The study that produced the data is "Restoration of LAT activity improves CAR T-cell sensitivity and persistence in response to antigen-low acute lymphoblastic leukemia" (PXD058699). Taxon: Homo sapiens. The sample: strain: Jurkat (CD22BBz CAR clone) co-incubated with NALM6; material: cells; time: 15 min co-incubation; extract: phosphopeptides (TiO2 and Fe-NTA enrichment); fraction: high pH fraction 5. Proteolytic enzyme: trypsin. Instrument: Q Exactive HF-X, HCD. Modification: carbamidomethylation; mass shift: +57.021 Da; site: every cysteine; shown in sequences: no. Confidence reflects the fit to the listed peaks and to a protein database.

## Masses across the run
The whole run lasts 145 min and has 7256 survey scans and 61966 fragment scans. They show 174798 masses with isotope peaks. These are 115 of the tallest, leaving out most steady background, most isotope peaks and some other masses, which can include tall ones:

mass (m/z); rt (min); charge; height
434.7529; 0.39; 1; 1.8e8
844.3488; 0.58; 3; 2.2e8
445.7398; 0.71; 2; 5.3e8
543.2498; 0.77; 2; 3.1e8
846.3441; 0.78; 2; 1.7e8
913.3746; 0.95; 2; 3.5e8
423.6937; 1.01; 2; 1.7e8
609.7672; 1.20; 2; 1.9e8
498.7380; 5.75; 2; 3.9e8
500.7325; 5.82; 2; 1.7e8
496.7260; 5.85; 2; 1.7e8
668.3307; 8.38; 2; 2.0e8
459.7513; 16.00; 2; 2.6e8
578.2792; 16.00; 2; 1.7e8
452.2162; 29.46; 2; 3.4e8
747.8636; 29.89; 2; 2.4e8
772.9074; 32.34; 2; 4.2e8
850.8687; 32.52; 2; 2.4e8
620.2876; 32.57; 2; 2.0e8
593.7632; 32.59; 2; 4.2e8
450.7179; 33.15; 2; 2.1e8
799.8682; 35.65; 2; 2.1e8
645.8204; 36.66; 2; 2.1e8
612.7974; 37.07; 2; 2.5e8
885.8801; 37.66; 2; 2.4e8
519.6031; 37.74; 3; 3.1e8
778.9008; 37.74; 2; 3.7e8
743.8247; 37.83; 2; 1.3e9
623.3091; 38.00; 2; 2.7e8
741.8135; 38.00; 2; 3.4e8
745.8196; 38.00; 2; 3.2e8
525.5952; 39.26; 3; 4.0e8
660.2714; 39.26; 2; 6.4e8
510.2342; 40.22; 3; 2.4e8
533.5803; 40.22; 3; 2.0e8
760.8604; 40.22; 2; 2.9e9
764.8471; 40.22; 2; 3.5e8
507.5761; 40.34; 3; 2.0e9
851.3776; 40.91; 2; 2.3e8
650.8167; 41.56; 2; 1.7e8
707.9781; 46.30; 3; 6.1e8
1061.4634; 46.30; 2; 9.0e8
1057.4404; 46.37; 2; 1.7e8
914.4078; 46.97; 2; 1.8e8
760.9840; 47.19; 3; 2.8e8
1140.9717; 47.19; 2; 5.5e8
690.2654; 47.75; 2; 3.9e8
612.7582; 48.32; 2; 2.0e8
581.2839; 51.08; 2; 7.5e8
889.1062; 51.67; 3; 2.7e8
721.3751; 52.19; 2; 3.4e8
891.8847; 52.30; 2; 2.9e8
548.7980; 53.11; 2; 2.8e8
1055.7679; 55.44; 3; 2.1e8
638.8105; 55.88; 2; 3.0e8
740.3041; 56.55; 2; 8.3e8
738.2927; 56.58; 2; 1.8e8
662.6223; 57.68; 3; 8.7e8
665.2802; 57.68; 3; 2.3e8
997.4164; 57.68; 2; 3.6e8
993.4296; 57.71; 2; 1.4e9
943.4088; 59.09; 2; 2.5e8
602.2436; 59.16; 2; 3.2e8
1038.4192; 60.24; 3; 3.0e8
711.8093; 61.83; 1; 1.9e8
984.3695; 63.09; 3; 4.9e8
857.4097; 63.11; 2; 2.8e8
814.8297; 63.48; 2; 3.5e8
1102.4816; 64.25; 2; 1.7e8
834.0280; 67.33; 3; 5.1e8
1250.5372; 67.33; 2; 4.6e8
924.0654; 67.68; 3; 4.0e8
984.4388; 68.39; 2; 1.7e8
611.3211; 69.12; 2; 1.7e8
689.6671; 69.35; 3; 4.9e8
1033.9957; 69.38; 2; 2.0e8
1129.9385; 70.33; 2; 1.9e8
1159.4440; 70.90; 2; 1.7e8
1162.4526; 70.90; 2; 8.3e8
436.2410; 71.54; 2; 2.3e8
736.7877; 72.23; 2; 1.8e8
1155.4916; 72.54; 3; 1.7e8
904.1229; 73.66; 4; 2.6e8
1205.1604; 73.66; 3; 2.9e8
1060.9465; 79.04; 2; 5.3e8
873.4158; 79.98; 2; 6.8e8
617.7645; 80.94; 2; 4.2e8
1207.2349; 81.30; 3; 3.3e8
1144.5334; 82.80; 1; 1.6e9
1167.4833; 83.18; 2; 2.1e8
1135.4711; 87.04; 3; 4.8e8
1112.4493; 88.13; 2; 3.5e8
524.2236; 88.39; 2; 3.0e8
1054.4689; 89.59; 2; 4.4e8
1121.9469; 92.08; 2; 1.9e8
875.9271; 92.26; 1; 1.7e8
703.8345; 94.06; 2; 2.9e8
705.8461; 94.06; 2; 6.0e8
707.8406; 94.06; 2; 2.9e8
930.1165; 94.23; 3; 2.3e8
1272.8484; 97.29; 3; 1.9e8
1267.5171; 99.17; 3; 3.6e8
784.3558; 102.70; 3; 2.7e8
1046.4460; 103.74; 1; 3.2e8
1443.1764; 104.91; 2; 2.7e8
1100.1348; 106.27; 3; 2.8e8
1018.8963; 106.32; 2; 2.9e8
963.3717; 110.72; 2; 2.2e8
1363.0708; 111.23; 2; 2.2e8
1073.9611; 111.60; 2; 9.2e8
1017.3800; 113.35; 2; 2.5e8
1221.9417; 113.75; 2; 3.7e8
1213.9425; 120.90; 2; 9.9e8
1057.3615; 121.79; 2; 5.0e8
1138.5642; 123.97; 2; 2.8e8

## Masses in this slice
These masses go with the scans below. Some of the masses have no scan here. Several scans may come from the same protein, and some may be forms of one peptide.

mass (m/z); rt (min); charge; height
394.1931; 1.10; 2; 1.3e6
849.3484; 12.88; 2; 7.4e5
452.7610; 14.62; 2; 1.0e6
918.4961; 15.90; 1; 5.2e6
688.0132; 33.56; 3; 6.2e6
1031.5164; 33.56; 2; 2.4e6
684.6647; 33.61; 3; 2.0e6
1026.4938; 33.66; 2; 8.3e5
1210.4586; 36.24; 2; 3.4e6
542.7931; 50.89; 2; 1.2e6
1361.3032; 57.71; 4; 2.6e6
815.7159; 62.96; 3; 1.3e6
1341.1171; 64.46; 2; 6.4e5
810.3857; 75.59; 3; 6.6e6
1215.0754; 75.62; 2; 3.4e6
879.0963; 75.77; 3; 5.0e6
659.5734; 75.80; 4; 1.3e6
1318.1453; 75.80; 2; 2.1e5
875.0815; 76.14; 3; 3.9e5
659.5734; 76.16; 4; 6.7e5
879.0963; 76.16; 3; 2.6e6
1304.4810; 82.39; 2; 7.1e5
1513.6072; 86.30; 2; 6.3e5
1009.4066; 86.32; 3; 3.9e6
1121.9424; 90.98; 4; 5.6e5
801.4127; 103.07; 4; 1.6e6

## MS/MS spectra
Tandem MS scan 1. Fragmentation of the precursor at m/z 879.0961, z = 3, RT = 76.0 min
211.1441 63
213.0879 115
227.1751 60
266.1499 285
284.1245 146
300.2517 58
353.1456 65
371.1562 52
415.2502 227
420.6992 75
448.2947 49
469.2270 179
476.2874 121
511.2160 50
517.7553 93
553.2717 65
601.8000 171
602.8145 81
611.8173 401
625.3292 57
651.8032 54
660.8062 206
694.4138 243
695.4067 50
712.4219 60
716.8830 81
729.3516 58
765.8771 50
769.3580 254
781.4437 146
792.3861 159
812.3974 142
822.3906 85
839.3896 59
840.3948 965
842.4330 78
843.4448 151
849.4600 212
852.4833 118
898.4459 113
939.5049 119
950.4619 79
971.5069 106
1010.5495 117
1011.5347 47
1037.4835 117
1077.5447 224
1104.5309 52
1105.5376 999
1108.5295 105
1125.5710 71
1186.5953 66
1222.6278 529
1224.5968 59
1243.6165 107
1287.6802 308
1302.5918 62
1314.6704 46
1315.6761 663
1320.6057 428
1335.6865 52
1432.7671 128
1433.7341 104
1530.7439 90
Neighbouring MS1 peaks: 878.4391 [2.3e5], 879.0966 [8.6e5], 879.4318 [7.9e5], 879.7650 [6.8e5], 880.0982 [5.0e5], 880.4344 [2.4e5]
What each peak is: 211.14 -> internal-PL, 213.09 -> internal-PD, 266.15 -> internal-APP, 284.12 -> internal-PDA, 371.16 -> internal-PDAS, 415.25 -> y3, 420.70 -> b7++, 469.23 -> b8++, 476.29 -> internal-PPAPL, 517.76 -> b9++, 553.27 -> b10++, 601.80 -> b11++, 611.82 -> y12-H3PO4++, 651.80 -> y12-H2O++, 660.81 -> y12++, 694.41 -> y6-H3PO4, 716.88 -> y14-H3PO4++, 765.88 -> y14++, 769.36 -> b6, 781.44 -> y7-H3PO4, 792.39 -> y6, 812.40 -> a7, 822.39 -> b7-H2O, 840.39 -> b7, 849.46 -> y17-H3PO4++, 852.48 -> y8-H3PO4, 898.45 -> y17++, 939.50 -> y9-H3PO4, 950.46 -> y8, 1010.55 -> y10-H3PO4, 1037.48 -> y9, 1077.54 -> a10, 1105.54 -> b10, 1108.53 -> y10, 1125.57 -> y11-H3PO4, 1222.63 -> y12-H3PO4, 1287.68 -> a12, 1302.59 -> y12-H2O, 1315.68 -> b12, 1320.61 -> y12, 1432.77 -> y14-H3PO4, 1530.74 -> y14
Candidate: R(+6)DFTNEAPPAPLPDASASPLS(ph)PHR(+6)
Confidence: very high
Alternatives: none found

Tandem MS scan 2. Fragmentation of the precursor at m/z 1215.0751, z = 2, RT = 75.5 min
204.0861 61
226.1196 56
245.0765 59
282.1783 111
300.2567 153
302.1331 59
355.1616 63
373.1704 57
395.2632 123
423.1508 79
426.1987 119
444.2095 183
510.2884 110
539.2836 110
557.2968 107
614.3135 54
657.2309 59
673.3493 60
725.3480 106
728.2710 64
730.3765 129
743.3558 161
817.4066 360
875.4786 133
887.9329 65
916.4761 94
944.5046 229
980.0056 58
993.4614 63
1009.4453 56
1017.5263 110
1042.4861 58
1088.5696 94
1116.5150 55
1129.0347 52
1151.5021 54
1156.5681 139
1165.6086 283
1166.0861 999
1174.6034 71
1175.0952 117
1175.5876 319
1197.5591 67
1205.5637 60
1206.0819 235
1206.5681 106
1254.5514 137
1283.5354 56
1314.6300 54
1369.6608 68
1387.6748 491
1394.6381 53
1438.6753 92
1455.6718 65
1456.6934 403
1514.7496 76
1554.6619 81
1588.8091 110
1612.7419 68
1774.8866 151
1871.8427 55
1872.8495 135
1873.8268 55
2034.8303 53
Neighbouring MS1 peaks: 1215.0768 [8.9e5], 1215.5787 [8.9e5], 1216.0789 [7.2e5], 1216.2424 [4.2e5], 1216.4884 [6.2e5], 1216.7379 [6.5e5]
What each peak is: 226.12 -> b3-H2O, 282.18 -> y2, 302.13 -> internal-ATE, 355.16 -> b4-H2O, 373.17 -> b4, 395.26 -> y3, 423.15 -> internal-SGYD, 426.20 -> b5-H2O, 444.21 -> b5, 510.29 -> y4, 539.28 -> b6-H2O, 557.30 -> b6, 614.31 -> b7, 673.35 -> y5, 725.35 -> b8-H2O, 730.38 -> y6, 743.36 -> b8, 817.41 -> y7, 875.48 -> b9, 887.93 -> y17-H3PO4++, 916.48 -> y8, 944.50 -> b10-H3PO4, 980.01 -> y19-H3PO4++, 993.46 -> y18++, 1009.45 -> b20-NH3++, 1017.53 -> y9, 1042.49 -> b10, 1088.57 -> y10, 1156.57 -> b12-H3PO4, 1166.09 -> precursor-H3PO4++, 1175.59 -> y11, 1206.08 -> precursor-H2O++, 1206.57 -> precursor-NH3++, 1254.55 -> b12, 1314.63 -> b14-H3PO4, 1369.66 -> y13-H2O, 1387.67 -> y13, 1456.69 -> y14-H3PO4, 1514.75 -> b16-H3PO4, 1554.66 -> y14, 1588.81 -> y15-H3PO4, 1612.74 -> b16, 1774.89 -> y17-H3PO4, 1872.85 -> y17
Candidate: AATEALGEK(+4)S(ph)PDSATVSGYDIMK(+4)
Confidence: very high
Alternatives: none found

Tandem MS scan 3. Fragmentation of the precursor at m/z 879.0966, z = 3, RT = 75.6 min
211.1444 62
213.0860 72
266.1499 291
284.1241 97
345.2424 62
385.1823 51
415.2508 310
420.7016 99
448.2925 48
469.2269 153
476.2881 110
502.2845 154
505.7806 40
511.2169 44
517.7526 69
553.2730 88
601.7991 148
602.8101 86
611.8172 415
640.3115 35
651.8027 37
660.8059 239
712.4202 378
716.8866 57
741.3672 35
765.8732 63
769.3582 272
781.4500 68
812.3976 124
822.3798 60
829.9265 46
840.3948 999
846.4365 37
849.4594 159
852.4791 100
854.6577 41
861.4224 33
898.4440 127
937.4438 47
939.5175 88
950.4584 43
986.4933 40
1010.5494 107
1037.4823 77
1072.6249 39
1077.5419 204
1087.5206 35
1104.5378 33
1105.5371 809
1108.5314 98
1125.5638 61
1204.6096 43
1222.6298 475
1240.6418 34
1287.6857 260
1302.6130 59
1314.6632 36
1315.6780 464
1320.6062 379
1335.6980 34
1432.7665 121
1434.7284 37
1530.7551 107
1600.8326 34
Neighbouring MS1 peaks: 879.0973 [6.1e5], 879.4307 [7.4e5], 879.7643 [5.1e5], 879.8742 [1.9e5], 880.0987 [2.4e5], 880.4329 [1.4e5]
The same precursor as scan 1 and at about the same time. A modification may sit on another residue here, which would move the fragments between the two sites. The peaks in common include scan 1's y8, y9, y10, y12, y12++, y14, y14++ and y17++.
What each peak is: 211.14 -> internal-PL, 213.09 -> internal-PD, 266.15 -> internal-APP, 284.12 -> internal-PDA, 385.18 -> b6++, 415.25 -> y3, 420.70 -> b7++, 469.23 -> b8++, 476.29 -> internal-PPAPL, 502.28 -> y4, 505.78 -> y10-H3PO4++, 517.75 -> b9++, 553.27 -> b10++, 601.80 -> b11++, 611.82 -> y12-H3PO4++, 640.31 -> b5, 651.80 -> y12-H2O++, 660.81 -> y12++, 712.42 -> y6, 716.89 -> y14-H3PO4++, 741.37 -> a6, 765.87 -> y14++, 769.36 -> b6, 812.40 -> a7, 822.38 -> b7-H2O, 840.39 -> b7, 846.44 -> precursor-H3PO4+++, 849.46 -> y17-H3PO4++, 852.48 -> y8-H3PO4, 898.44 -> y17++, 937.44 -> b8, 939.52 -> y9-H3PO4, 950.46 -> y8, 1010.55 -> y10-H3PO4, 1037.48 -> y9, 1077.54 -> a10, 1087.52 -> b10-H2O, 1105.54 -> b10, 1108.53 -> y10, 1222.63 -> y12-H3PO4, 1287.69 -> a12, 1315.68 -> b12, 1320.61 -> y12, 1432.77 -> y14-H3PO4, 1530.76 -> y14
Candidate: R(+6)DFTNEAPPAPLPDASAS(ph)PLSPHR(+6)
Confidence: very high
Alternatives: none found

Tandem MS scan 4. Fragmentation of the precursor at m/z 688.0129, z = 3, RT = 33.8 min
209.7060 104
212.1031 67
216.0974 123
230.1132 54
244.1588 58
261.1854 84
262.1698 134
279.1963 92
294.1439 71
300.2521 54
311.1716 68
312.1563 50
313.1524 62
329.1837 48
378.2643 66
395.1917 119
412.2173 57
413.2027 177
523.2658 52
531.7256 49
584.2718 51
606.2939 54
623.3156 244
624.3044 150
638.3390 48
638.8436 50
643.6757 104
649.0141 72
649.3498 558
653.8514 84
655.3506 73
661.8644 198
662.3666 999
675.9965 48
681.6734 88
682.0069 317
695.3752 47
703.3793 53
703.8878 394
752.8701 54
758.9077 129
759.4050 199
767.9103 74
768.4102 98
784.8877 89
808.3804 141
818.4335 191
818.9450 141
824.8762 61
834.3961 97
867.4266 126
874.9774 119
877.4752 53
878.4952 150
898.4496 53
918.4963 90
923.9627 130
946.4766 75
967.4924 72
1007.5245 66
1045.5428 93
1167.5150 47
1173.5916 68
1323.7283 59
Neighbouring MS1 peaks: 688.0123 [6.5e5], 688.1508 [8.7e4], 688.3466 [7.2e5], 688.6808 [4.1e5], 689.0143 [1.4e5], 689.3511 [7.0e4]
What each peak is: 212.10 -> internal-TQ-H2O, 216.10 -> b2, 230.11 -> internal-TQ, 261.19 -> y2-H2O, 262.17 -> y2-NH3, 279.20 -> y2, 311.17 -> b3-H2O, 312.16 -> b3-NH3, 329.18 -> b3, 378.26 -> y3, 412.22 -> b4-H2O, 413.20 -> b4-NH3, 584.27 -> b10-NH3++, 653.85 -> y12-NH3++, 655.35 -> precursor-H3PO4+++, 662.37 -> y12++, 682.01 -> precursor-H2O+++, 703.89 -> y13-H3PO4++, 752.87 -> y13++, 767.91 -> y14-H3PO4++, 768.41 -> y14-H3PO4++ 13C, 808.38 -> y14-NH3++, 818.43 -> y15-H3PO4++, 867.43 -> y15++, 874.98 -> y16-H3PO4++, 878.50 -> y8, 918.50 -> y17-H3PO4++, 923.96 -> y16++, 967.49 -> y17++, 1007.52 -> y9, 1167.52 -> b10-NH3, 1323.73 -> y12
Candidate: QSLTQT(ph)PGR(+6)EPSTSQVQK(+4)
Confidence: very high
Alternatives: none found

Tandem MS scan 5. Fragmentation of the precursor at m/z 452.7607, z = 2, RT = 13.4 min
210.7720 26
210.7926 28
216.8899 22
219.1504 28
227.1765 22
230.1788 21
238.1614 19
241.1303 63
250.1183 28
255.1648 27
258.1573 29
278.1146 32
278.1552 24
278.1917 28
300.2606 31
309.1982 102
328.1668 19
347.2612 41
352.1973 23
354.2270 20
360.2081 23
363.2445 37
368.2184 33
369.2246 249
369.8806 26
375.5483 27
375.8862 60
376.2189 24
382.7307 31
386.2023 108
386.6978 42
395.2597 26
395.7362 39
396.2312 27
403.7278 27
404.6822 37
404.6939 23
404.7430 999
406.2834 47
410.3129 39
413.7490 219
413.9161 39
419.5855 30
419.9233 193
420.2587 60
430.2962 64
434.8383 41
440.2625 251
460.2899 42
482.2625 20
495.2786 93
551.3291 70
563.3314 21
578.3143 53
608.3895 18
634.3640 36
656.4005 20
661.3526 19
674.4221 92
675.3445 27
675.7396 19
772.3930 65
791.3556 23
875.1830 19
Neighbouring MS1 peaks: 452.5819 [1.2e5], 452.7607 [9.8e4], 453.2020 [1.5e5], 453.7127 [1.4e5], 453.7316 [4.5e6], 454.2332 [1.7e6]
What each peak is: 230.18 -> b2, 328.17 -> b5++, 347.26 -> y3, 386.70 -> y6++, 430.30 -> y4-H3PO4, 460.29 -> b4-H3PO4, 656.40 -> b6-H3PO4, 674.42 -> y6-H3PO4, 675.34 -> y5, 772.39 -> y6
Candidate: K(+4)PFT(ph)PVK(+4)
Confidence: high
Alternatives: none found

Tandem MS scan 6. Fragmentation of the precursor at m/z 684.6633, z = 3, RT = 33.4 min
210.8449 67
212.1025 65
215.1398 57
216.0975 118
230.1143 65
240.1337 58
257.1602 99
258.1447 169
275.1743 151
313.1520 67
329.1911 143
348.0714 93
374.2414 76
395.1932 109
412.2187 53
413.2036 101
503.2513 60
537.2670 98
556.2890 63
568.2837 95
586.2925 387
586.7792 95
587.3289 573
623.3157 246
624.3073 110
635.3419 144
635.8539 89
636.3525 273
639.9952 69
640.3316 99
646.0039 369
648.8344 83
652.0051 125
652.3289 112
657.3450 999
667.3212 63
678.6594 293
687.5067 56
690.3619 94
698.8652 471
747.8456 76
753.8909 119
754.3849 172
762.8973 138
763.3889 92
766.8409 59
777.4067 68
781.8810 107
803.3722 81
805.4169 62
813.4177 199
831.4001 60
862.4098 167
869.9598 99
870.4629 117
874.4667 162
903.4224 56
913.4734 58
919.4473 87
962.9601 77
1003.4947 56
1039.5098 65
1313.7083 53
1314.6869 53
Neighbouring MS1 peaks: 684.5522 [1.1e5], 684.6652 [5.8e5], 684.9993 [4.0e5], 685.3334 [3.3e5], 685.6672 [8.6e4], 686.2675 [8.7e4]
Against scan 4, the neutral mass is about 10.05 Da lighter. Recurring here: that scan's b2. Moved by the same mass, divided by the ion's charge: that scan's y12++ to 657.35, y13++ to 747.85, y15++ to 862.41.
What each peak is: 212.10 -> internal-TQ-H2O, 215.14 -> internal-LT, 216.10 -> b2, 230.11 -> internal-TQ, 257.16 -> y2-H2O, 258.14 -> y2-NH3, 275.17 -> y2, 374.24 -> y3, 412.22 -> b4-H2O, 413.20 -> b4-NH3, 624.31 -> internal-PGREPS, 648.83 -> y12-NH3++, 652.01 -> precursor-H3PO4+++, 657.35 -> y12++, 678.66 -> precursor-H2O+++, 698.87 -> y13-H3PO4++, 747.85 -> y13++, 762.90 -> y14-H3PO4++, 766.84 -> b14-H2O++, 777.41 -> y7, 803.37 -> y14-NH3++, 813.42 -> y15-H3PO4++, 862.41 -> y15++, 869.96 -> y16-H3PO4++, 870.46 -> y16-H3PO4++ 13C, 874.47 -> y8, 913.47 -> y17-H3PO4++, 1003.49 -> y9
Candidate: QSLTQT(ph)PGREPSTSQVQK
Confidence: very high
Alternatives: none found

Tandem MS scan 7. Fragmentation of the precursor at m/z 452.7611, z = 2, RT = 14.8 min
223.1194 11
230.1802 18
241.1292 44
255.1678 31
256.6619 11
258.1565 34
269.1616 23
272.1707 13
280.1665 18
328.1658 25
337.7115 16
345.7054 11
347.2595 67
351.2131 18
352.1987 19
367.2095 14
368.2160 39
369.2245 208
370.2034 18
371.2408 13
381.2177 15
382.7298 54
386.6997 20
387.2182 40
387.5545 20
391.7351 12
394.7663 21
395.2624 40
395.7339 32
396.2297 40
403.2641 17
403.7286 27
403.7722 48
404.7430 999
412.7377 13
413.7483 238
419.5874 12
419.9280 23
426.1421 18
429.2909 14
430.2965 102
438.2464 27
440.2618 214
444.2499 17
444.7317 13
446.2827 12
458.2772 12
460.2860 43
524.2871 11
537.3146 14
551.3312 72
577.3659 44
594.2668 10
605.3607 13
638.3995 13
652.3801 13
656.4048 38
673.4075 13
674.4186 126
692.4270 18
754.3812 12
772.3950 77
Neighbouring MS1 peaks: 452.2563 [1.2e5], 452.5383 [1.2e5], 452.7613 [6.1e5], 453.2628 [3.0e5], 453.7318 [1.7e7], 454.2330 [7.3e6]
Same precursor as scan 5. Recurring here: scan 5's b2, b5++, y3, y6 and y6++.
What each peak is: 230.18 -> b2, 328.17 -> b5++, 337.71 -> y6-H3PO4++, 347.26 -> y3, 386.70 -> y6++, 403.77 -> precursor-H3PO4++, 430.30 -> y4-H3PO4, 444.25 -> precursor-NH3++, 460.29 -> b4-H3PO4, 577.37 -> y5-H3PO4, 656.40 -> b6-H3PO4, 674.42 -> y6-H3PO4, 754.38 -> b6, 772.40 -> y6
Candidate: K(+4)PFT(ph)PVK(+4)
Confidence: very high
Alternatives: none found

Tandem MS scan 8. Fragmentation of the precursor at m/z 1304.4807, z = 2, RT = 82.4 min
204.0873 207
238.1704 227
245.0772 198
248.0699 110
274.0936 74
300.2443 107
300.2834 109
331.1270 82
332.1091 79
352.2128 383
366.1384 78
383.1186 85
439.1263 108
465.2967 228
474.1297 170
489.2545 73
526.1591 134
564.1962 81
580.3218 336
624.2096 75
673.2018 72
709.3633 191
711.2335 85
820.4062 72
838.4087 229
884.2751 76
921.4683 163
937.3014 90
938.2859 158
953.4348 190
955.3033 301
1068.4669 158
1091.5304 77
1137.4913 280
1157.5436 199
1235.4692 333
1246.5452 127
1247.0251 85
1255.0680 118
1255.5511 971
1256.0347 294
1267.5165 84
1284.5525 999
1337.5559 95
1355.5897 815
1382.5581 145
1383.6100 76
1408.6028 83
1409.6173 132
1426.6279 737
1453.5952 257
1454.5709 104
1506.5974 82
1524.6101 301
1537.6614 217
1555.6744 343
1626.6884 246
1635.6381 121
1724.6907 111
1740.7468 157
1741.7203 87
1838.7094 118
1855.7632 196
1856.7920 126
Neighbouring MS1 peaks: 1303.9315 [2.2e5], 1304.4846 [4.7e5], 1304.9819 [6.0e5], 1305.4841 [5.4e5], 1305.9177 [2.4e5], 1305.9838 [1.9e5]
What each peak is: 238.17 -> y2, 245.08 -> b2, 248.07 -> internal-SC, 332.11 -> b3, 352.21 -> y3, 439.13 -> internal-CYD, 465.30 -> y4, 474.13 -> b4-H2O, 526.16 -> internal-SCYD, 580.32 -> y5, 709.36 -> y6, 820.41 -> y7-H2O, 838.41 -> y7, 884.28 -> b7, 937.30 -> b8-H2O, 938.29 -> b8-NH3, 953.43 -> y8, 955.30 -> b8, 1068.47 -> y9, 1137.49 -> y10-H3PO4, 1235.47 -> y10, 1284.55 -> y11-H3PO4, 1355.59 -> y12-H3PO4, 1426.63 -> y13-H3PO4, 1453.60 -> y12, 1506.60 -> y13-H2O, 1524.61 -> y13, 1555.67 -> y14-H3PO4, 1626.69 -> y15-H3PO4, 1635.64 -> y14-H2O, 1724.69 -> y15, 1740.75 -> y16-H3PO4, 1838.71 -> y16, 1855.76 -> y17-H3PO4
Candidate: DESCYDNAEAAFS(ph)DDEEDLNSK(+4)
Confidence: very high
Alternatives: none found

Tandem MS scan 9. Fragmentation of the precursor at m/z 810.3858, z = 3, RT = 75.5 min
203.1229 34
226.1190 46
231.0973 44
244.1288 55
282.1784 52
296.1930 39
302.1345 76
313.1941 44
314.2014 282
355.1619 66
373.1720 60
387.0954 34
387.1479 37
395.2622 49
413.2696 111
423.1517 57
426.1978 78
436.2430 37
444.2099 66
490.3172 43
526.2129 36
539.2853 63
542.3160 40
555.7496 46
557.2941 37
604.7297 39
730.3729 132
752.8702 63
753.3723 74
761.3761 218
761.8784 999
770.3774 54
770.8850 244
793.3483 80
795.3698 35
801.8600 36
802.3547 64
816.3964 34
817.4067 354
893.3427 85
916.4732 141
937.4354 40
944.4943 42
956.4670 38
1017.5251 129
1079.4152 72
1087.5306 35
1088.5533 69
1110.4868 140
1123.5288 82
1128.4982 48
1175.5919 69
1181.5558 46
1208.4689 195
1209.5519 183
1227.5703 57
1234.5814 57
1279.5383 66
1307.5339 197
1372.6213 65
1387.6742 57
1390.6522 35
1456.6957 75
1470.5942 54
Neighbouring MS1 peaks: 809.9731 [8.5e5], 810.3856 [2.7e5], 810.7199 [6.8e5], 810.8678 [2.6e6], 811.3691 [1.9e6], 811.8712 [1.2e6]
Same neutral mass as scan 2, in a different charge state and at about the same time. Recurring here: scan 2's y3, y6, y7, y8, y9, y10, y11 and y13.
What each peak is: 226.12 -> b3-H2O, 244.13 -> b3, 282.18 -> y2, 302.13 -> internal-ATE, 355.16 -> b4-H2O, 373.17 -> b4, 395.26 -> y3, 423.15 -> internal-SGYD, 426.20 -> b5-H2O, 444.21 -> b5, 539.29 -> b6-H2O, 557.29 -> b6, 730.37 -> y6, 817.41 -> y7, 916.47 -> y8, 944.49 -> b10-H3PO4, 1017.53 -> y9, 1088.55 -> y10, 1175.59 -> y11, 1387.67 -> y13, 1456.70 -> y14-H3PO4
Candidate: AATEALGEK(+4)S(ph)PDSATVSGYDIMK(+4)
Confidence: very high
Alternatives: none found

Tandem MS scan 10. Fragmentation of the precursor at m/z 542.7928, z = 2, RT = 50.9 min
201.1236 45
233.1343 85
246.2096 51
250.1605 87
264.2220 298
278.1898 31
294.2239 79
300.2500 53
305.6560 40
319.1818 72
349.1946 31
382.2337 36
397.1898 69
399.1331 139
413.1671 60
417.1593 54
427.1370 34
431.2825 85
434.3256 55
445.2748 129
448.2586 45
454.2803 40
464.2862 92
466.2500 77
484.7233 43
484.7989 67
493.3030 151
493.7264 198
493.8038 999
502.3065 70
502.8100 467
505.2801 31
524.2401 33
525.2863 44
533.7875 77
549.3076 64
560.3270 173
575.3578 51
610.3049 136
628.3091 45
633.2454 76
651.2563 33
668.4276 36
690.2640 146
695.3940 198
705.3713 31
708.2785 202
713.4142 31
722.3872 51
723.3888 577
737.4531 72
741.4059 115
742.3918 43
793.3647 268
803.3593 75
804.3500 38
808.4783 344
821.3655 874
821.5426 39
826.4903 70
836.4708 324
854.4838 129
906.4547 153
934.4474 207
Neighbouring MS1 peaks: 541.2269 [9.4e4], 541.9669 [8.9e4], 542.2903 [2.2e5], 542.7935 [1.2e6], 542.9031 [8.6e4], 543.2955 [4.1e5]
What each peak is: 233.13 -> b2-NH3, 246.21 -> y2-H2O, 250.16 -> b2, 264.22 -> y2, 305.66 -> b6-H3PO4++, 319.18 -> b3-H3PO4, 417.16 -> b3, 434.33 -> y4, 466.25 -> b4-H3PO4, 493.80 -> precursor-H3PO4++, 533.79 -> precursor-H2O++, 610.30 -> b6-H3PO4, 633.25 -> b5-H2O, 651.26 -> b5, 668.43 -> y6, 690.26 -> b6-H2O, 708.28 -> b6, 723.39 -> b7-H3PO4, 737.45 -> y7-H3PO4, 793.36 -> a7, 803.36 -> b7-H2O, 821.37 -> b7, 836.47 -> b8-H3PO4, 906.45 -> a8, 934.45 -> b8
Candidate: SR(+6)S(ph)FSGLIK(+4)
Confidence: very high
Alternatives: none found

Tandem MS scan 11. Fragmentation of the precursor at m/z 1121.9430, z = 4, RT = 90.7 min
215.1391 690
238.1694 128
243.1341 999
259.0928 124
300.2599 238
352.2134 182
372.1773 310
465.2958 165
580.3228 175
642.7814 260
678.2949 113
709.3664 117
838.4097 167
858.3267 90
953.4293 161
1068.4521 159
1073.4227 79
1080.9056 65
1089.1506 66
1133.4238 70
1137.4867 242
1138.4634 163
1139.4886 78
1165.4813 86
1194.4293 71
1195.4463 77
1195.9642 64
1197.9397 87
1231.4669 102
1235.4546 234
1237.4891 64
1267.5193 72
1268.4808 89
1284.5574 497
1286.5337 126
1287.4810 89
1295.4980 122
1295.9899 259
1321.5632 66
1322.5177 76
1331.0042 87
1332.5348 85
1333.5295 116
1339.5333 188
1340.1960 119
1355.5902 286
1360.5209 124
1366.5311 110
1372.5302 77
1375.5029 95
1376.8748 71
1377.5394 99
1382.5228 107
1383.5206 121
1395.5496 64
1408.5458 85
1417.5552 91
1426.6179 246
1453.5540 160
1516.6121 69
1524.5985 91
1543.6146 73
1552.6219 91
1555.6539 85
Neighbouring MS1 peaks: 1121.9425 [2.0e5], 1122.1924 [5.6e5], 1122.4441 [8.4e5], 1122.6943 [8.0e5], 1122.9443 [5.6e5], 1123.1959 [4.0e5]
Against scan 8, this peptide measures about 1876.80 Da heavier. The peaks in common include that scan's y4, y5, y6, y7, y8, y9, y10 and y13.
What each peak is: 215.14 -> a2, 238.17 -> y2, 243.13 -> b2, 259.09 -> internal-EE, 352.21 -> y3, 372.18 -> b3, 465.30 -> y4, 580.32 -> y5, 642.78 -> y11-H3PO4++, 678.29 -> y12-H3PO4++, 709.37 -> y6, 838.41 -> y7, 953.43 -> y8, 1068.45 -> y9, 1137.49 -> y10-H3PO4, 1235.45 -> y10, 1284.56 -> y11-H3PO4, 1321.56 -> y23-H3PO4++, 1339.53 -> y34+++, 1355.59 -> y12-H3PO4, 1372.53 -> b23-NH3++, 1382.52 -> y11, 1383.52 -> y11 13C, 1395.55 -> b12-NH3, 1426.62 -> y13-H3PO4, 1453.55 -> y12, 1516.61 -> b26++, 1524.60 -> y13, 1543.61 -> b13, 1555.65 -> y14-H3PO4
Candidate: IEEPVSMEMDNHMSDK(+4)DESCYDNAEAAFS(ph)DDEEDLNSK(+4)
Confidence: high
Alternatives: none found

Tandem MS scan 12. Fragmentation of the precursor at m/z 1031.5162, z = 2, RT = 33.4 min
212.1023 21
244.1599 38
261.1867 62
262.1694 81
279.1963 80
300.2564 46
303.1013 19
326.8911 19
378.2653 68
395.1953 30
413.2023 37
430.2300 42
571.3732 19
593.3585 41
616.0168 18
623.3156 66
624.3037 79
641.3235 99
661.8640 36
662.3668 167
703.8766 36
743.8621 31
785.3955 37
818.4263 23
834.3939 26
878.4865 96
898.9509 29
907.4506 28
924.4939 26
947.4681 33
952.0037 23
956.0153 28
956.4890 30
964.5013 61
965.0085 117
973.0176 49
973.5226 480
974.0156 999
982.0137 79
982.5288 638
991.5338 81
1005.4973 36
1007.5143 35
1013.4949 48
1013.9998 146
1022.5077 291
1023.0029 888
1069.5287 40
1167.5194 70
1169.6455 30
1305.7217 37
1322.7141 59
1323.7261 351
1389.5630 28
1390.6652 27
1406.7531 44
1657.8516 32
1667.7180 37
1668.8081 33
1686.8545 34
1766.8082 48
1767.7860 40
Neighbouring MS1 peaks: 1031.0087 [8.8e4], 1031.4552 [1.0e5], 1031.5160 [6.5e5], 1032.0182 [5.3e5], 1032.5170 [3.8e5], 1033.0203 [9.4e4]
The same neutral mass as scan 4, in a different charge state and at about the same time. Shared peaks include scan 4's y2, y3, y8, y12 and y12++.
What each peak is: 261.19 -> y2-H2O, 262.17 -> y2-NH3, 279.20 -> y2, 378.27 -> y3, 413.20 -> b4-NH3, 430.23 -> b4, 593.36 -> y5, 641.32 -> b6-H3PO4, 662.37 -> y12++, 743.86 -> y13-H2O++, 878.49 -> y8, 982.53 -> precursor-H3PO4++, 1022.51 -> precursor-H2O++, 1023.00 -> precursor-NH3++, 1167.52 -> b10-NH3, 1169.65 -> y10, 1305.72 -> y12-H2O, 1323.73 -> y12, 1406.75 -> y13-H3PO4, 1766.81 -> b16-NH3
Candidate: QSLTQT(ph)PGR(+6)EPSTSQVQK(+4)
Confidence: very high
Alternatives: none found

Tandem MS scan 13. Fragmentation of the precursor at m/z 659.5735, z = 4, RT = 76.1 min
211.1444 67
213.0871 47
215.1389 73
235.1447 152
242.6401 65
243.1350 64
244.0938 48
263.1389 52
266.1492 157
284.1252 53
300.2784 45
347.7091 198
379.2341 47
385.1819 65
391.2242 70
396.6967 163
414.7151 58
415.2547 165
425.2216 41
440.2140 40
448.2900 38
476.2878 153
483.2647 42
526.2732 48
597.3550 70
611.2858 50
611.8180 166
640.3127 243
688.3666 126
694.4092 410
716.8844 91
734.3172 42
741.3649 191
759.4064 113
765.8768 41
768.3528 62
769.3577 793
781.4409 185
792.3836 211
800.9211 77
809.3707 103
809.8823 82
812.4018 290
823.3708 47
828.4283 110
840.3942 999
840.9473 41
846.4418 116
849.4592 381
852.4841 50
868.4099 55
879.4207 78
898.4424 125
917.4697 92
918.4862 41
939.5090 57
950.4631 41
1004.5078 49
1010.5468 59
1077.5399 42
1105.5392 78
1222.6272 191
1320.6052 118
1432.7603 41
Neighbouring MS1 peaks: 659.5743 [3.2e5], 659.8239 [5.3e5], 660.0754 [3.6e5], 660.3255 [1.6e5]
Same neutral mass as scan 1, in a different charge state and at about the same time. Shared peaks include that scan's b7, b10, y3, y6, y8, y12, y14++ and y17++.
What each peak is: 211.14 -> internal-PL, 213.09 -> internal-PD, 242.64 -> y4-H3PO4++, 244.09 -> internal-NE, 266.15 -> internal-APP, 284.13 -> internal-PDA, 347.71 -> y6-H3PO4++, 379.23 -> internal-PAPL, 385.18 -> b6++, 391.22 -> y7-H3PO4++, 396.70 -> y6++, 415.25 -> y3, 425.22 -> b3, 440.21 -> y7++, 476.29 -> internal-PPAPL, 526.27 -> b4, 597.36 -> y5-H3PO4, 611.82 -> y12-H3PO4++, 640.31 -> b5, 694.41 -> y6-H3PO4, 716.88 -> y14-H3PO4++, 741.36 -> a6, 765.88 -> y14++, 769.36 -> b6, 781.44 -> y7-H3PO4, 792.38 -> y6, 800.92 -> y16-H3PO4++, 812.40 -> a7, 823.37 -> b7-NH3, 840.39 -> b7, 849.46 -> y17-H3PO4++, 852.48 -> y8-H3PO4, 879.42 -> y7, 898.44 -> y17++, 939.51 -> y9-H3PO4, 950.46 -> y8, 1010.55 -> y10-H3PO4, 1077.54 -> a10, 1105.54 -> b10, 1222.63 -> y12-H3PO4, 1320.61 -> y12, 1432.76 -> y14-H3PO4
Candidate: R(+6)DFTNEAPPAPLPDASASPLS(ph)PHR(+6)
Confidence: very high
Alternatives: none found

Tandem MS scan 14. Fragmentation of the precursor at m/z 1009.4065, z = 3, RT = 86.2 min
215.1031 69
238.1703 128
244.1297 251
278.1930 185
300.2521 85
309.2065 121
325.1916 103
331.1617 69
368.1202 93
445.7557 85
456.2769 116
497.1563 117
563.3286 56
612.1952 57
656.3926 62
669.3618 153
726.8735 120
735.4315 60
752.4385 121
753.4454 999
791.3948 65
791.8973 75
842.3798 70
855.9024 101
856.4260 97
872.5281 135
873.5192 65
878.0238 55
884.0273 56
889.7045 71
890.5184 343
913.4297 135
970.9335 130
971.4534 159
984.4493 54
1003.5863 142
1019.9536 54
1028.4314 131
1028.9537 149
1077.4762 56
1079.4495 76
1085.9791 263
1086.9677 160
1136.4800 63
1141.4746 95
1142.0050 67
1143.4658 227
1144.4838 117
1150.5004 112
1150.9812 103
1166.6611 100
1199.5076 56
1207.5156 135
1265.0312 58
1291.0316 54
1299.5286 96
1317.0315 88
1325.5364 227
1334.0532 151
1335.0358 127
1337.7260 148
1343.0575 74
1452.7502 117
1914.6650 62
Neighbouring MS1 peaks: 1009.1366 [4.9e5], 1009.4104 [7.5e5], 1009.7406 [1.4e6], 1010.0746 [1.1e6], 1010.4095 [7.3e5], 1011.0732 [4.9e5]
What each peak is: 238.17 -> y2, 244.13 -> b3, 309.21 -> y3, 331.16 -> b4, 445.76 -> y8++, 456.28 -> y4, 656.39 -> y6, 669.36 -> y12++, 726.87 -> y13++, 735.43 -> y7-H2O, 753.45 -> y7, 791.39 -> y14++, 791.90 -> y14++ 13C, 890.52 -> y8, 913.43 -> y16++, 970.93 -> y17++, 1003.59 -> y9, 1019.95 -> y18-NH3++, 1077.48 -> y19-NH3++, 1085.98 -> y19++, 1141.47 -> y20-H2O++, 1150.50 -> y20++, 1166.66 -> y10, 1207.52 -> y21++, 1265.03 -> y22++, 1299.53 -> y23-H3PO4++, 1337.73 -> y12, 1343.06 -> y24-H3PO4++, 1452.75 -> y13
Candidate: SGVSS(ph)DNEDDDDEEDGNYLHPSLFASK(+4)
Confidence: high
Alternatives: none found

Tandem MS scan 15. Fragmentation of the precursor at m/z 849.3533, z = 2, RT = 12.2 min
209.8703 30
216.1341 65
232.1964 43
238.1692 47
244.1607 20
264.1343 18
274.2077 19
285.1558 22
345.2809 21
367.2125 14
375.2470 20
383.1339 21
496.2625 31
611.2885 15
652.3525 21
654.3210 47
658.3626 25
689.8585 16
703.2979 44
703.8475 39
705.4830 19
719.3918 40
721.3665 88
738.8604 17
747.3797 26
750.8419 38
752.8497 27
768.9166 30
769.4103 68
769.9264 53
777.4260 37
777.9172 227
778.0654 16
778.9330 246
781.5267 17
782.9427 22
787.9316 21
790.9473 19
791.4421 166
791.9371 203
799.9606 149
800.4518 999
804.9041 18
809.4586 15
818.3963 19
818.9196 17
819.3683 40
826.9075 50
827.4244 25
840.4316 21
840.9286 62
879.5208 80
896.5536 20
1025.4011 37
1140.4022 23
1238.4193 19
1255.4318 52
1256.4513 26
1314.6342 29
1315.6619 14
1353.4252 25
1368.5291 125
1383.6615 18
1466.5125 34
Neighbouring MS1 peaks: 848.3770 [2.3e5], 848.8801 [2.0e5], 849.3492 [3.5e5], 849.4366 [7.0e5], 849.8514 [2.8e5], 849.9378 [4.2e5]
What each peak is: 232.20 -> b2, 238.17 -> y2, 345.28 -> b3, 367.21 -> y3, 496.26 -> y4, 611.29 -> y5, 750.84 -> y13-H3PO4++, 1025.40 -> y9-H3PO4, 1140.40 -> y10-H3PO4, 1238.42 -> y10, 1255.43 -> y11-H3PO4, 1353.43 -> y11, 1368.53 -> y12-H3PO4, 1466.51 -> y12
Candidate: VK(+4)LDDDS(ph)DDDEESK(+4)
Confidence: moderate
Alternatives: none found

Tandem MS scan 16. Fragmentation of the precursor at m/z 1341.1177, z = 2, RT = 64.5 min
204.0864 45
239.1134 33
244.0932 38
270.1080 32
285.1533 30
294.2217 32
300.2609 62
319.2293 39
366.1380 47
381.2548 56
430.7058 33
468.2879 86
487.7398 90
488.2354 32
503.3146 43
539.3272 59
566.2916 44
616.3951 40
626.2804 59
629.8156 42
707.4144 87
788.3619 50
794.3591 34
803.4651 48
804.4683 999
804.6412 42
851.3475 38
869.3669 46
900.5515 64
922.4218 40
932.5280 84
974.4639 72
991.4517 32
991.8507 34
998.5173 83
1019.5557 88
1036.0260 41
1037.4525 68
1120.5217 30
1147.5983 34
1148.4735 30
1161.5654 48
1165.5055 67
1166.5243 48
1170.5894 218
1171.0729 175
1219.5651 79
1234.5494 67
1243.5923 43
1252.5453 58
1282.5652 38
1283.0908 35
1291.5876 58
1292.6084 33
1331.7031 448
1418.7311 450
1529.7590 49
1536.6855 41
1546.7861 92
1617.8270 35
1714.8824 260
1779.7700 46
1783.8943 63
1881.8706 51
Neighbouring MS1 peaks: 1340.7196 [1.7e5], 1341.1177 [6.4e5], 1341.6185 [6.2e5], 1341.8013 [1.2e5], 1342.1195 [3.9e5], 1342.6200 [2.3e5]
What each peak is: 244.09 -> b2, 270.11 -> internal-PDG, 294.22 -> y2, 381.25 -> y3, 468.29 -> y4, 539.33 -> y5, 707.41 -> y7, 804.47 -> y8, 869.37 -> b9-H3PO4, 932.53 -> y9, 1019.56 -> y10, 1036.03 -> y21-H3PO4++, 1037.45 -> b11-H3PO4, 1147.60 -> y11, 1165.51 -> b12-H3PO4, 1170.59 -> y24-H3PO4++, 1219.57 -> y24++, 1252.55 -> b13-H3PO4, 1331.70 -> y13, 1418.73 -> y14, 1529.76 -> y15-NH3, 1546.79 -> y15, 1617.83 -> y16, 1714.88 -> y17, 1779.77 -> b18-H3PO4, 1783.89 -> y18-H3PO4, 1881.87 -> y18
Candidate: DQPDGSSLS(ph)PAQSPSQSQPPAASSLR(+6)
Confidence: high
Alternatives: none found

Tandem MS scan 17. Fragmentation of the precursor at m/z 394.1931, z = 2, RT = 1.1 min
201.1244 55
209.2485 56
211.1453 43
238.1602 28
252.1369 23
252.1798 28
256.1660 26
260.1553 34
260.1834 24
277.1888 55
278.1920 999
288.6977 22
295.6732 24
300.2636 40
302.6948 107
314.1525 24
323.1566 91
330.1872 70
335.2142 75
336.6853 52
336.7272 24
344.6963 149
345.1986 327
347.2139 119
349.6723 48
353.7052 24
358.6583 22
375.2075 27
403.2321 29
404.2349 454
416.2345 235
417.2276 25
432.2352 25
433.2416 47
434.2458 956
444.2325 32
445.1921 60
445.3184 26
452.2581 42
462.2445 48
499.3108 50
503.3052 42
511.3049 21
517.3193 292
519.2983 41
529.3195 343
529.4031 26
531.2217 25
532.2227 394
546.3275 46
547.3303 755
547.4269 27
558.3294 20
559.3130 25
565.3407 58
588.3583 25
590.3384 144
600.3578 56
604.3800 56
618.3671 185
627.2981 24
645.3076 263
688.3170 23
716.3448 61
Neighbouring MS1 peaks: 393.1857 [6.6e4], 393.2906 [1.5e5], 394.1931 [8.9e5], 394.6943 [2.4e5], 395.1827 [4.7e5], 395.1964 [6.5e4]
What each peak is: 201.12 -> internal-LS, 256.17 -> b3, 260.18 -> y2-H2O, 278.19 -> y2, 314.15 -> y5-H2O++, 323.16 -> y5++, 347.21 -> y3-H3PO4, 349.67 -> y6-H2O++, 434.25 -> y4-H3PO4, 445.19 -> y3, 532.22 -> y4, 547.33 -> y5-H3PO4, 618.37 -> y6-H3PO4, 627.30 -> y5-H2O, 645.31 -> y5, 716.34 -> y6
Candidate: AALSS(ph)PR(+6)
Confidence: very high
Alternatives: none found

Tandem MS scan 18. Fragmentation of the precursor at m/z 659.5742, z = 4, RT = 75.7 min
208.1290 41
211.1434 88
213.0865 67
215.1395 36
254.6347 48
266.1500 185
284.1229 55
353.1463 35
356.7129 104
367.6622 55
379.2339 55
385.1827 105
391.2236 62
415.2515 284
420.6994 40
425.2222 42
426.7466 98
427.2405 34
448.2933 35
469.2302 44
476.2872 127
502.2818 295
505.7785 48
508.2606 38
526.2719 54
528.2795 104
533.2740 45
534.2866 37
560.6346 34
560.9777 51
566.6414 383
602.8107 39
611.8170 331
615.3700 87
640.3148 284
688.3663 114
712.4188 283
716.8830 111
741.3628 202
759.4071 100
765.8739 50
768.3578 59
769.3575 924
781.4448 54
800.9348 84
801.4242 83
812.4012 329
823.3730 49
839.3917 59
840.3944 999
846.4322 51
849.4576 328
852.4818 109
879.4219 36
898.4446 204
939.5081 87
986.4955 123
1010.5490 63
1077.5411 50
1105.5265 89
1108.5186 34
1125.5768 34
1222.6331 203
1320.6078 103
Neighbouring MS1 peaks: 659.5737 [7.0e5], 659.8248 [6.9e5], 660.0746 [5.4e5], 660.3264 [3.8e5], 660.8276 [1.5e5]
Same neutral mass as scan 3, in a different charge state and at about the same time. Shared peaks include that scan's b10, y3, y4, y6, y10, y12, y14++ and y17++.
What each peak is: 208.13 -> y3++, 211.14 -> internal-PL, 213.09 -> internal-PD, 254.63 -> b4-H2O++, 266.15 -> internal-APP, 284.12 -> internal-PDA, 356.71 -> y6++, 379.23 -> internal-PAPL, 385.18 -> b6++, 391.22 -> y7-H3PO4++, 415.25 -> y3, 420.70 -> b7++, 425.22 -> b3, 426.75 -> y8-H3PO4++, 469.23 -> b8++, 476.29 -> internal-PPAPL, 502.28 -> y4, 505.78 -> y10-H3PO4++, 508.26 -> b4-H2O, 526.27 -> b4, 611.82 -> y12-H3PO4++, 615.37 -> y5, 640.31 -> b5, 712.42 -> y6, 716.88 -> y14-H3PO4++, 741.36 -> a6, 765.87 -> y14++, 769.36 -> b6, 781.44 -> y7-H3PO4, 800.93 -> y16-H3PO4++, 812.40 -> a7, 823.37 -> b7-NH3, 840.39 -> b7, 849.46 -> y17-H3PO4++, 852.48 -> y8-H3PO4, 879.42 -> y7, 898.44 -> y17++, 939.51 -> y9-H3PO4, 1010.55 -> y10-H3PO4, 1077.54 -> a10, 1105.53 -> b10, 1108.52 -> y10, 1125.58 -> y11-H3PO4, 1222.63 -> y12-H3PO4, 1320.61 -> y12
Candidate: R(+6)DFTNEAPPAPLPDASAS(ph)PLSPHR(+6)
Confidence: very high
Alternatives: none found

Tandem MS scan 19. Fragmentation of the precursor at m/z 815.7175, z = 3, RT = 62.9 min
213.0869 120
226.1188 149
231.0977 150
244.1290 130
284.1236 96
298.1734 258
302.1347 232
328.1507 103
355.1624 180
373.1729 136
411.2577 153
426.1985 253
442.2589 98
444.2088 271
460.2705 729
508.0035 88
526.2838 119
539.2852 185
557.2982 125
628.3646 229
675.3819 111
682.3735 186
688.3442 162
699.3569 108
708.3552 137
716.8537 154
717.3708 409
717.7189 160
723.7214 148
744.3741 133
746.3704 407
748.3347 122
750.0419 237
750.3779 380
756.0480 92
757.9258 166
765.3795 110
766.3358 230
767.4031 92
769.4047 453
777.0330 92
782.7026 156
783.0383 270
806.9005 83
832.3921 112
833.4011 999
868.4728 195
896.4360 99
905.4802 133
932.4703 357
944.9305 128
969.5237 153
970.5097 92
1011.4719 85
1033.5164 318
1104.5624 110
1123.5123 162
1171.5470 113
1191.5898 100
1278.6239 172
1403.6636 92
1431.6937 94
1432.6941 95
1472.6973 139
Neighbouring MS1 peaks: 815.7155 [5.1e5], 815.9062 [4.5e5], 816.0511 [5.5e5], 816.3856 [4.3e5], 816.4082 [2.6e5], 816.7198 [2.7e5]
Against scan 2, this peptide measures about 16.00 Da heavier. Shared peaks include that scan's b4, b5 and b6. Shifted by that mass: that scan's y2 to 298.17, y3 to 411.26, y4 to 526.28, y6 to 746.37, y7 to 833.40.
What each peak is: 213.09 -> internal-PD, 226.12 -> b3-H2O, 231.10 -> internal-TE, 244.13 -> b3, 284.12 -> internal-ATE-H2O, 298.17 -> y2, 302.13 -> internal-ATE, 355.16 -> b4-H2O, 373.17 -> b4, 411.26 -> y3, 426.20 -> b5-H2O, 444.21 -> b5, 526.28 -> y4, 539.29 -> b6-H2O, 557.30 -> b6, 682.37 -> y6-CH4SO, 708.36 -> b15-H3PO4++, 746.37 -> y6, 748.33 -> b15-H2O++, 769.40 -> y7-CH4SO, 833.40 -> y7, 868.47 -> y8-CH4SO, 932.47 -> y8, 944.93 -> y17++, 969.52 -> y9-CH4SO, 1033.52 -> y9, 1104.56 -> y10, 1191.59 -> y11, 1403.66 -> y13, 1472.70 -> y14-H3PO4
Candidate: AATEALGEK(+4)S(ph)PDSATVSGYDIM(ox)K(+4)
Confidence: very high
Alternatives: none found

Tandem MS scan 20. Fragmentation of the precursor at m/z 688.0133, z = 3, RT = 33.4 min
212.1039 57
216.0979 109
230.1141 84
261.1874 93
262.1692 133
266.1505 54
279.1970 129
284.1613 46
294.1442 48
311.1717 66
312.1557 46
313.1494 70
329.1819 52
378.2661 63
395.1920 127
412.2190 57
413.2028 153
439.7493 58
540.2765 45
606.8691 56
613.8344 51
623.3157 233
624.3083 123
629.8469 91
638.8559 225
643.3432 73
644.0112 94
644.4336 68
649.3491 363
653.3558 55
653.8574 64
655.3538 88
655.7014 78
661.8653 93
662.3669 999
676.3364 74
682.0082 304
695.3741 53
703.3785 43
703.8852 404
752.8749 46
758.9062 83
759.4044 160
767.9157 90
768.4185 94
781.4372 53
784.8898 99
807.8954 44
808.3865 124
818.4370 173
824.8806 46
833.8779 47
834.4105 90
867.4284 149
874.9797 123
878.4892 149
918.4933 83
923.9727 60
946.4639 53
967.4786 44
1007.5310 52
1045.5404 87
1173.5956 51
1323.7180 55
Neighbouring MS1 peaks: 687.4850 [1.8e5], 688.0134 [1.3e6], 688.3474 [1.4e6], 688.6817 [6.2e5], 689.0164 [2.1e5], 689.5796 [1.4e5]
The same neutral mass as scan 12, in a different charge state and at about the same time. The peaks in common include scan 12's y2, y3, y8, y12 and y12++.
What each peak is: 212.10 -> internal-TQ-H2O, 216.10 -> b2, 230.11 -> internal-TQ, 261.19 -> y2-H2O, 262.17 -> y2-NH3, 279.20 -> y2, 311.17 -> b3-H2O, 312.16 -> b3-NH3, 329.18 -> b3, 378.27 -> y3, 412.22 -> b4-H2O, 413.20 -> b4-NH3, 439.75 -> y8++, 540.28 -> b5-H2O, 613.83 -> y11++, 653.36 -> y12-H2O++, 653.86 -> y12-NH3++, 655.35 -> precursor-H3PO4+++, 662.37 -> y12++, 682.01 -> precursor-H2O+++, 703.89 -> y13-H3PO4++, 752.87 -> y13++, 767.92 -> y14-H3PO4++, 768.42 -> y14-H3PO4++ 13C, 781.44 -> y7, 807.90 -> y14-H2O++, 808.39 -> y14-NH3++, 818.44 -> y15-H3PO4++, 833.88 -> b15-H2O++, 867.43 -> y15++, 874.98 -> y16-H3PO4++, 878.49 -> y8, 918.49 -> y17-H3PO4++, 923.97 -> y16++, 967.48 -> y17++, 1007.53 -> y9, 1323.72 -> y12
Candidate: QSLTQT(ph)PGR(+6)EPSTSQVQK(+4)
Confidence: very high
Alternatives: none found

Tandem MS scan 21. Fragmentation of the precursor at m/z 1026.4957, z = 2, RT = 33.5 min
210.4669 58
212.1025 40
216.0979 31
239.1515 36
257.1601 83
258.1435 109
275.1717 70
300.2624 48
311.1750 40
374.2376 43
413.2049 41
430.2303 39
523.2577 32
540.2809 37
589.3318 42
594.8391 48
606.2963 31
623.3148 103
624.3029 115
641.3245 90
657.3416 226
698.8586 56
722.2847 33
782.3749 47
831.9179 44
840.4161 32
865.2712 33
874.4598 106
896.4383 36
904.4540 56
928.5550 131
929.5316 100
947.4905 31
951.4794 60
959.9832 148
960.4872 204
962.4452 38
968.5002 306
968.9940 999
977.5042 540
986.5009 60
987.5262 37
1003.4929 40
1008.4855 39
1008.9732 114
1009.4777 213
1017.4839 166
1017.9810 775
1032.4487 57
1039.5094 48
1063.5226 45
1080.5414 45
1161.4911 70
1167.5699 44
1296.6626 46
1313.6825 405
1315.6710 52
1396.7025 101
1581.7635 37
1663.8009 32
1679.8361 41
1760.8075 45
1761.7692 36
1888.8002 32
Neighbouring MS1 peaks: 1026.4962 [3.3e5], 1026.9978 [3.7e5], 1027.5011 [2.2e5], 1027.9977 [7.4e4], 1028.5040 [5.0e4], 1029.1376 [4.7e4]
Same neutral mass as scan 6, in a different charge state and at about the same time. Recurring here: that scan's b2, y2, y3, y8, y9 and y12++.
What each peak is: 216.10 -> b2, 257.16 -> y2-H2O, 258.14 -> y2-NH3, 275.17 -> y2, 311.18 -> b3-H2O, 374.24 -> y3, 413.20 -> b4-NH3, 430.23 -> b4, 540.28 -> b5-H2O, 589.33 -> y5, 641.32 -> b6-H3PO4, 657.34 -> y12++, 698.86 -> y13-H3PO4++, 722.28 -> b6-NH3, 840.42 -> b16-H3PO4++, 874.46 -> y8, 904.45 -> b17-H3PO4++, 962.45 -> y17++, 977.50 -> precursor-H3PO4++, 1003.49 -> y9, 1017.48 -> precursor-H2O++, 1017.98 -> precursor-NH3++, 1032.45 -> b9-NH3, 1080.54 -> b10-H3PO4, 1161.49 -> b10-NH3, 1296.66 -> y12-NH3, 1313.68 -> y12, 1396.70 -> y13-H3PO4, 1679.84 -> b16-H3PO4, 1760.81 -> b16-NH3
Candidate: QSLTQT(ph)PGREPSTSQVQK
Confidence: very high
Alternatives: none found

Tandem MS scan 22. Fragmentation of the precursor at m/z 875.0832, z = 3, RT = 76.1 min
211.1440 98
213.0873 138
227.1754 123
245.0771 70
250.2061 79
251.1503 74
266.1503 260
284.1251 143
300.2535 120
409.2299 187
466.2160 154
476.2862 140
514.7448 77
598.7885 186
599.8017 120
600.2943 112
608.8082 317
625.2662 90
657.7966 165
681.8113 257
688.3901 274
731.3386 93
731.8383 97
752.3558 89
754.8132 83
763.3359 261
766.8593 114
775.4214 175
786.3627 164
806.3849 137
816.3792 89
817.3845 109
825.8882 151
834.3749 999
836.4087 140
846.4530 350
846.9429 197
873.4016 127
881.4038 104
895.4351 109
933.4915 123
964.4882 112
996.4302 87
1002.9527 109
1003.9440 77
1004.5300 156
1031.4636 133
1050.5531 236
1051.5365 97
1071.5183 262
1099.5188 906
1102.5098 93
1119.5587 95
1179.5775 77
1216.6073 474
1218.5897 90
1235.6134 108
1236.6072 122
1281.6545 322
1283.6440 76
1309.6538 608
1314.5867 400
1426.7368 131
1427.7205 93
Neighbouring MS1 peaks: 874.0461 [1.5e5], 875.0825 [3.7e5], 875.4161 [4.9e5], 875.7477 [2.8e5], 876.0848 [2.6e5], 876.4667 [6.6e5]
What each peak is: 211.14 -> internal-PL, 213.09 -> internal-PD, 266.15 -> internal-APP, 284.13 -> internal-PDA, 409.23 -> y3, 466.22 -> b8++, 476.29 -> internal-PPAPL, 514.74 -> b9++, 598.79 -> b11++, 608.81 -> y12-H3PO4++, 657.80 -> y12++, 688.39 -> y6-H3PO4, 752.36 -> b14-H2O++, 763.34 -> b6, 775.42 -> y7-H3PO4, 786.36 -> y6, 806.38 -> a7, 834.37 -> b7, 846.45 -> y8-H3PO4, 873.40 -> y7, 895.44 -> y17++, 933.49 -> y9-H3PO4, 1004.53 -> y10-H3PO4, 1031.46 -> y9, 1071.52 -> a10, 1099.52 -> b10, 1102.51 -> y10, 1119.56 -> y11-H3PO4, 1216.61 -> y12-H3PO4, 1281.65 -> a12, 1309.65 -> b12, 1314.59 -> y12, 1426.74 -> y14-H3PO4
Candidate: RDFTNEAPPAPLPDASASPLS(ph)PHR
Confidence: very high
Alternatives: none found

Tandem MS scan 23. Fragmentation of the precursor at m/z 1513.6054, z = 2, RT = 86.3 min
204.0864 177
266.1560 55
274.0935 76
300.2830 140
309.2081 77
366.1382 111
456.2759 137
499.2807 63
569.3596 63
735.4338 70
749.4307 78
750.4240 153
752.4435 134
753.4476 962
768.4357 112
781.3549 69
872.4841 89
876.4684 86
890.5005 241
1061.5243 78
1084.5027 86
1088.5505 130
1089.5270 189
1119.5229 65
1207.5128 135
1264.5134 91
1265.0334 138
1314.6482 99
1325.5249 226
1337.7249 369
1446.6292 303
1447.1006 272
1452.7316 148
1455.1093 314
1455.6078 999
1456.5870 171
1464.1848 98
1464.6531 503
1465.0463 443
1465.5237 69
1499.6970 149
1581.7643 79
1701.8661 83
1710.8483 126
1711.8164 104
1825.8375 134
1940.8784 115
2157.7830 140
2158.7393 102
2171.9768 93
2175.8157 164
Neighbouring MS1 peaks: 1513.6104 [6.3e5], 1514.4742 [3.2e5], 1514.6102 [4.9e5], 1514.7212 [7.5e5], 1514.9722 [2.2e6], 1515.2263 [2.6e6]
What each peak is: 309.21 -> y3, 456.28 -> y4, 569.36 -> y5, 735.43 -> y7-H2O, 753.45 -> y7, 872.48 -> y8-H2O, 890.50 -> y8, 1207.51 -> y21++, 1265.03 -> y22++, 1337.72 -> y12, 1452.73 -> y13, 1581.76 -> y14, 1710.85 -> y15, 1825.84 -> y16, 1940.88 -> y17, 2175.82 -> b20-H3PO4
Candidate: SGVSS(ph)DNEDDDDEEDGNYLHPSLFASK(+4)
Confidence: low
Alternatives: SGVS(ph)SDNEDDDDEEDGNYLHPSLFASK(+4) - very low; S(ph)GVSSDNEDDDDEEDGNYLHPSLFASK(+4) - very low
The site of the modification is ambiguous.

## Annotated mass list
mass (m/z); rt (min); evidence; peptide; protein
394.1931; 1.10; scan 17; AALSS(ph)PR(+6); INTS3
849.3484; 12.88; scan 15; VK(+4)LDDDS(ph)DDDEESK(+4) (uncertain); SFSWAP, if the peptide is right
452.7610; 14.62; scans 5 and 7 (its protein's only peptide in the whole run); K(+4)PFT(ph)PVK(+4); FARSA (rests on one peptide)
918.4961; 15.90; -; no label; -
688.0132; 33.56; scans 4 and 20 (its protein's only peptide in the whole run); QSLTQT(ph)PGR(+6)EPSTSQVQK(+4); ARHGAP19 (rests on one peptide)
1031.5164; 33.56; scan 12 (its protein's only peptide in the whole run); QSLTQT(ph)PGR(+6)EPSTSQVQK(+4); ARHGAP19 (rests on one peptide)
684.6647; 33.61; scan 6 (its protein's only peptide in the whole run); QSLTQT(ph)PGREPSTSQVQK; ARHGAP19 (rests on one peptide)
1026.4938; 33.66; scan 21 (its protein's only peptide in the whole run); QSLTQT(ph)PGREPSTSQVQK; ARHGAP19 (rests on one peptide)
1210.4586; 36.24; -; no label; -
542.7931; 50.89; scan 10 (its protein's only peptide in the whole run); SR(+6)S(ph)FSGLIK(+4); ARHGAP19 (rests on one peptide)
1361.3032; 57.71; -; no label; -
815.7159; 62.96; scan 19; AATEALGEK(+4)S(ph)PDSATVSGYDIM(ox)K(+4); MPRIP
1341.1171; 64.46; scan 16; DQPDGSSLS(ph)PAQSPSQSQPPAASSLR(+6); MPRIP
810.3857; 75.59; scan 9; AATEALGEK(+4)S(ph)PDSATVSGYDIMK(+4); MPRIP
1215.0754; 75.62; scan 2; AATEALGEK(+4)S(ph)PDSATVSGYDIMK(+4); MPRIP
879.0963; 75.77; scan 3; R(+6)DFTNEAPPAPLPDASAS(ph)PLSPHR(+6); MPRIP
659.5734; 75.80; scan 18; R(+6)DFTNEAPPAPLPDASAS(ph)PLSPHR(+6); MPRIP
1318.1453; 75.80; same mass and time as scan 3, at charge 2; R(+6)DFTNEAPPAPLPDASAS(ph)PLSPHR(+6); MPRIP
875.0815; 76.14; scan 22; RDFTNEAPPAPLPDASASPLS(ph)PHR; MPRIP
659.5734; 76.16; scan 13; R(+6)DFTNEAPPAPLPDASASPLS(ph)PHR(+6); MPRIP
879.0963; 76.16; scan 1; R(+6)DFTNEAPPAPLPDASASPLS(ph)PHR(+6); MPRIP
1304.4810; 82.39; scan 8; DESCYDNAEAAFS(ph)DDEEDLNSK(+4); INTS3
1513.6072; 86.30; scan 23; SGVSS(ph)DNEDDDDEEDGNYLHPSLFASK(+4) (site uncertain); SFSWAP
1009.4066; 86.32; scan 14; SGVSS(ph)DNEDDDDEEDGNYLHPSLFASK(+4); SFSWAP
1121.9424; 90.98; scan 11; IEEPVSMEMDNHMSDK(+4)DESCYDNAEAAFS(ph)DDEEDLNSK(+4); INTS3
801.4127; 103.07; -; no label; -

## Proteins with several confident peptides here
- Scans 1, 2, 3, 9, 13, 16, 18, 19 and 22: 3 peptides of Myosin phosphatase Rho-interacting protein (MPRIP, Q6WCQ1). These scans cover residues 212-237, 345-368 and 968-990 of its 1025 residues.
- Scans 4, 6, 10, 12, 20 and 21: 2 peptides of Rho GTPase-activating protein 19 (ARHGAP19, Q14CB8). These scans cover residues 399-416 and 420-428 of its 494 residues.
- Scans 8, 11 and 17: 3 peptides of Integrator complex subunit 3 (INTS3, Q68E01). These scans cover residues 509-546 and 991-997 of its 1043 residues.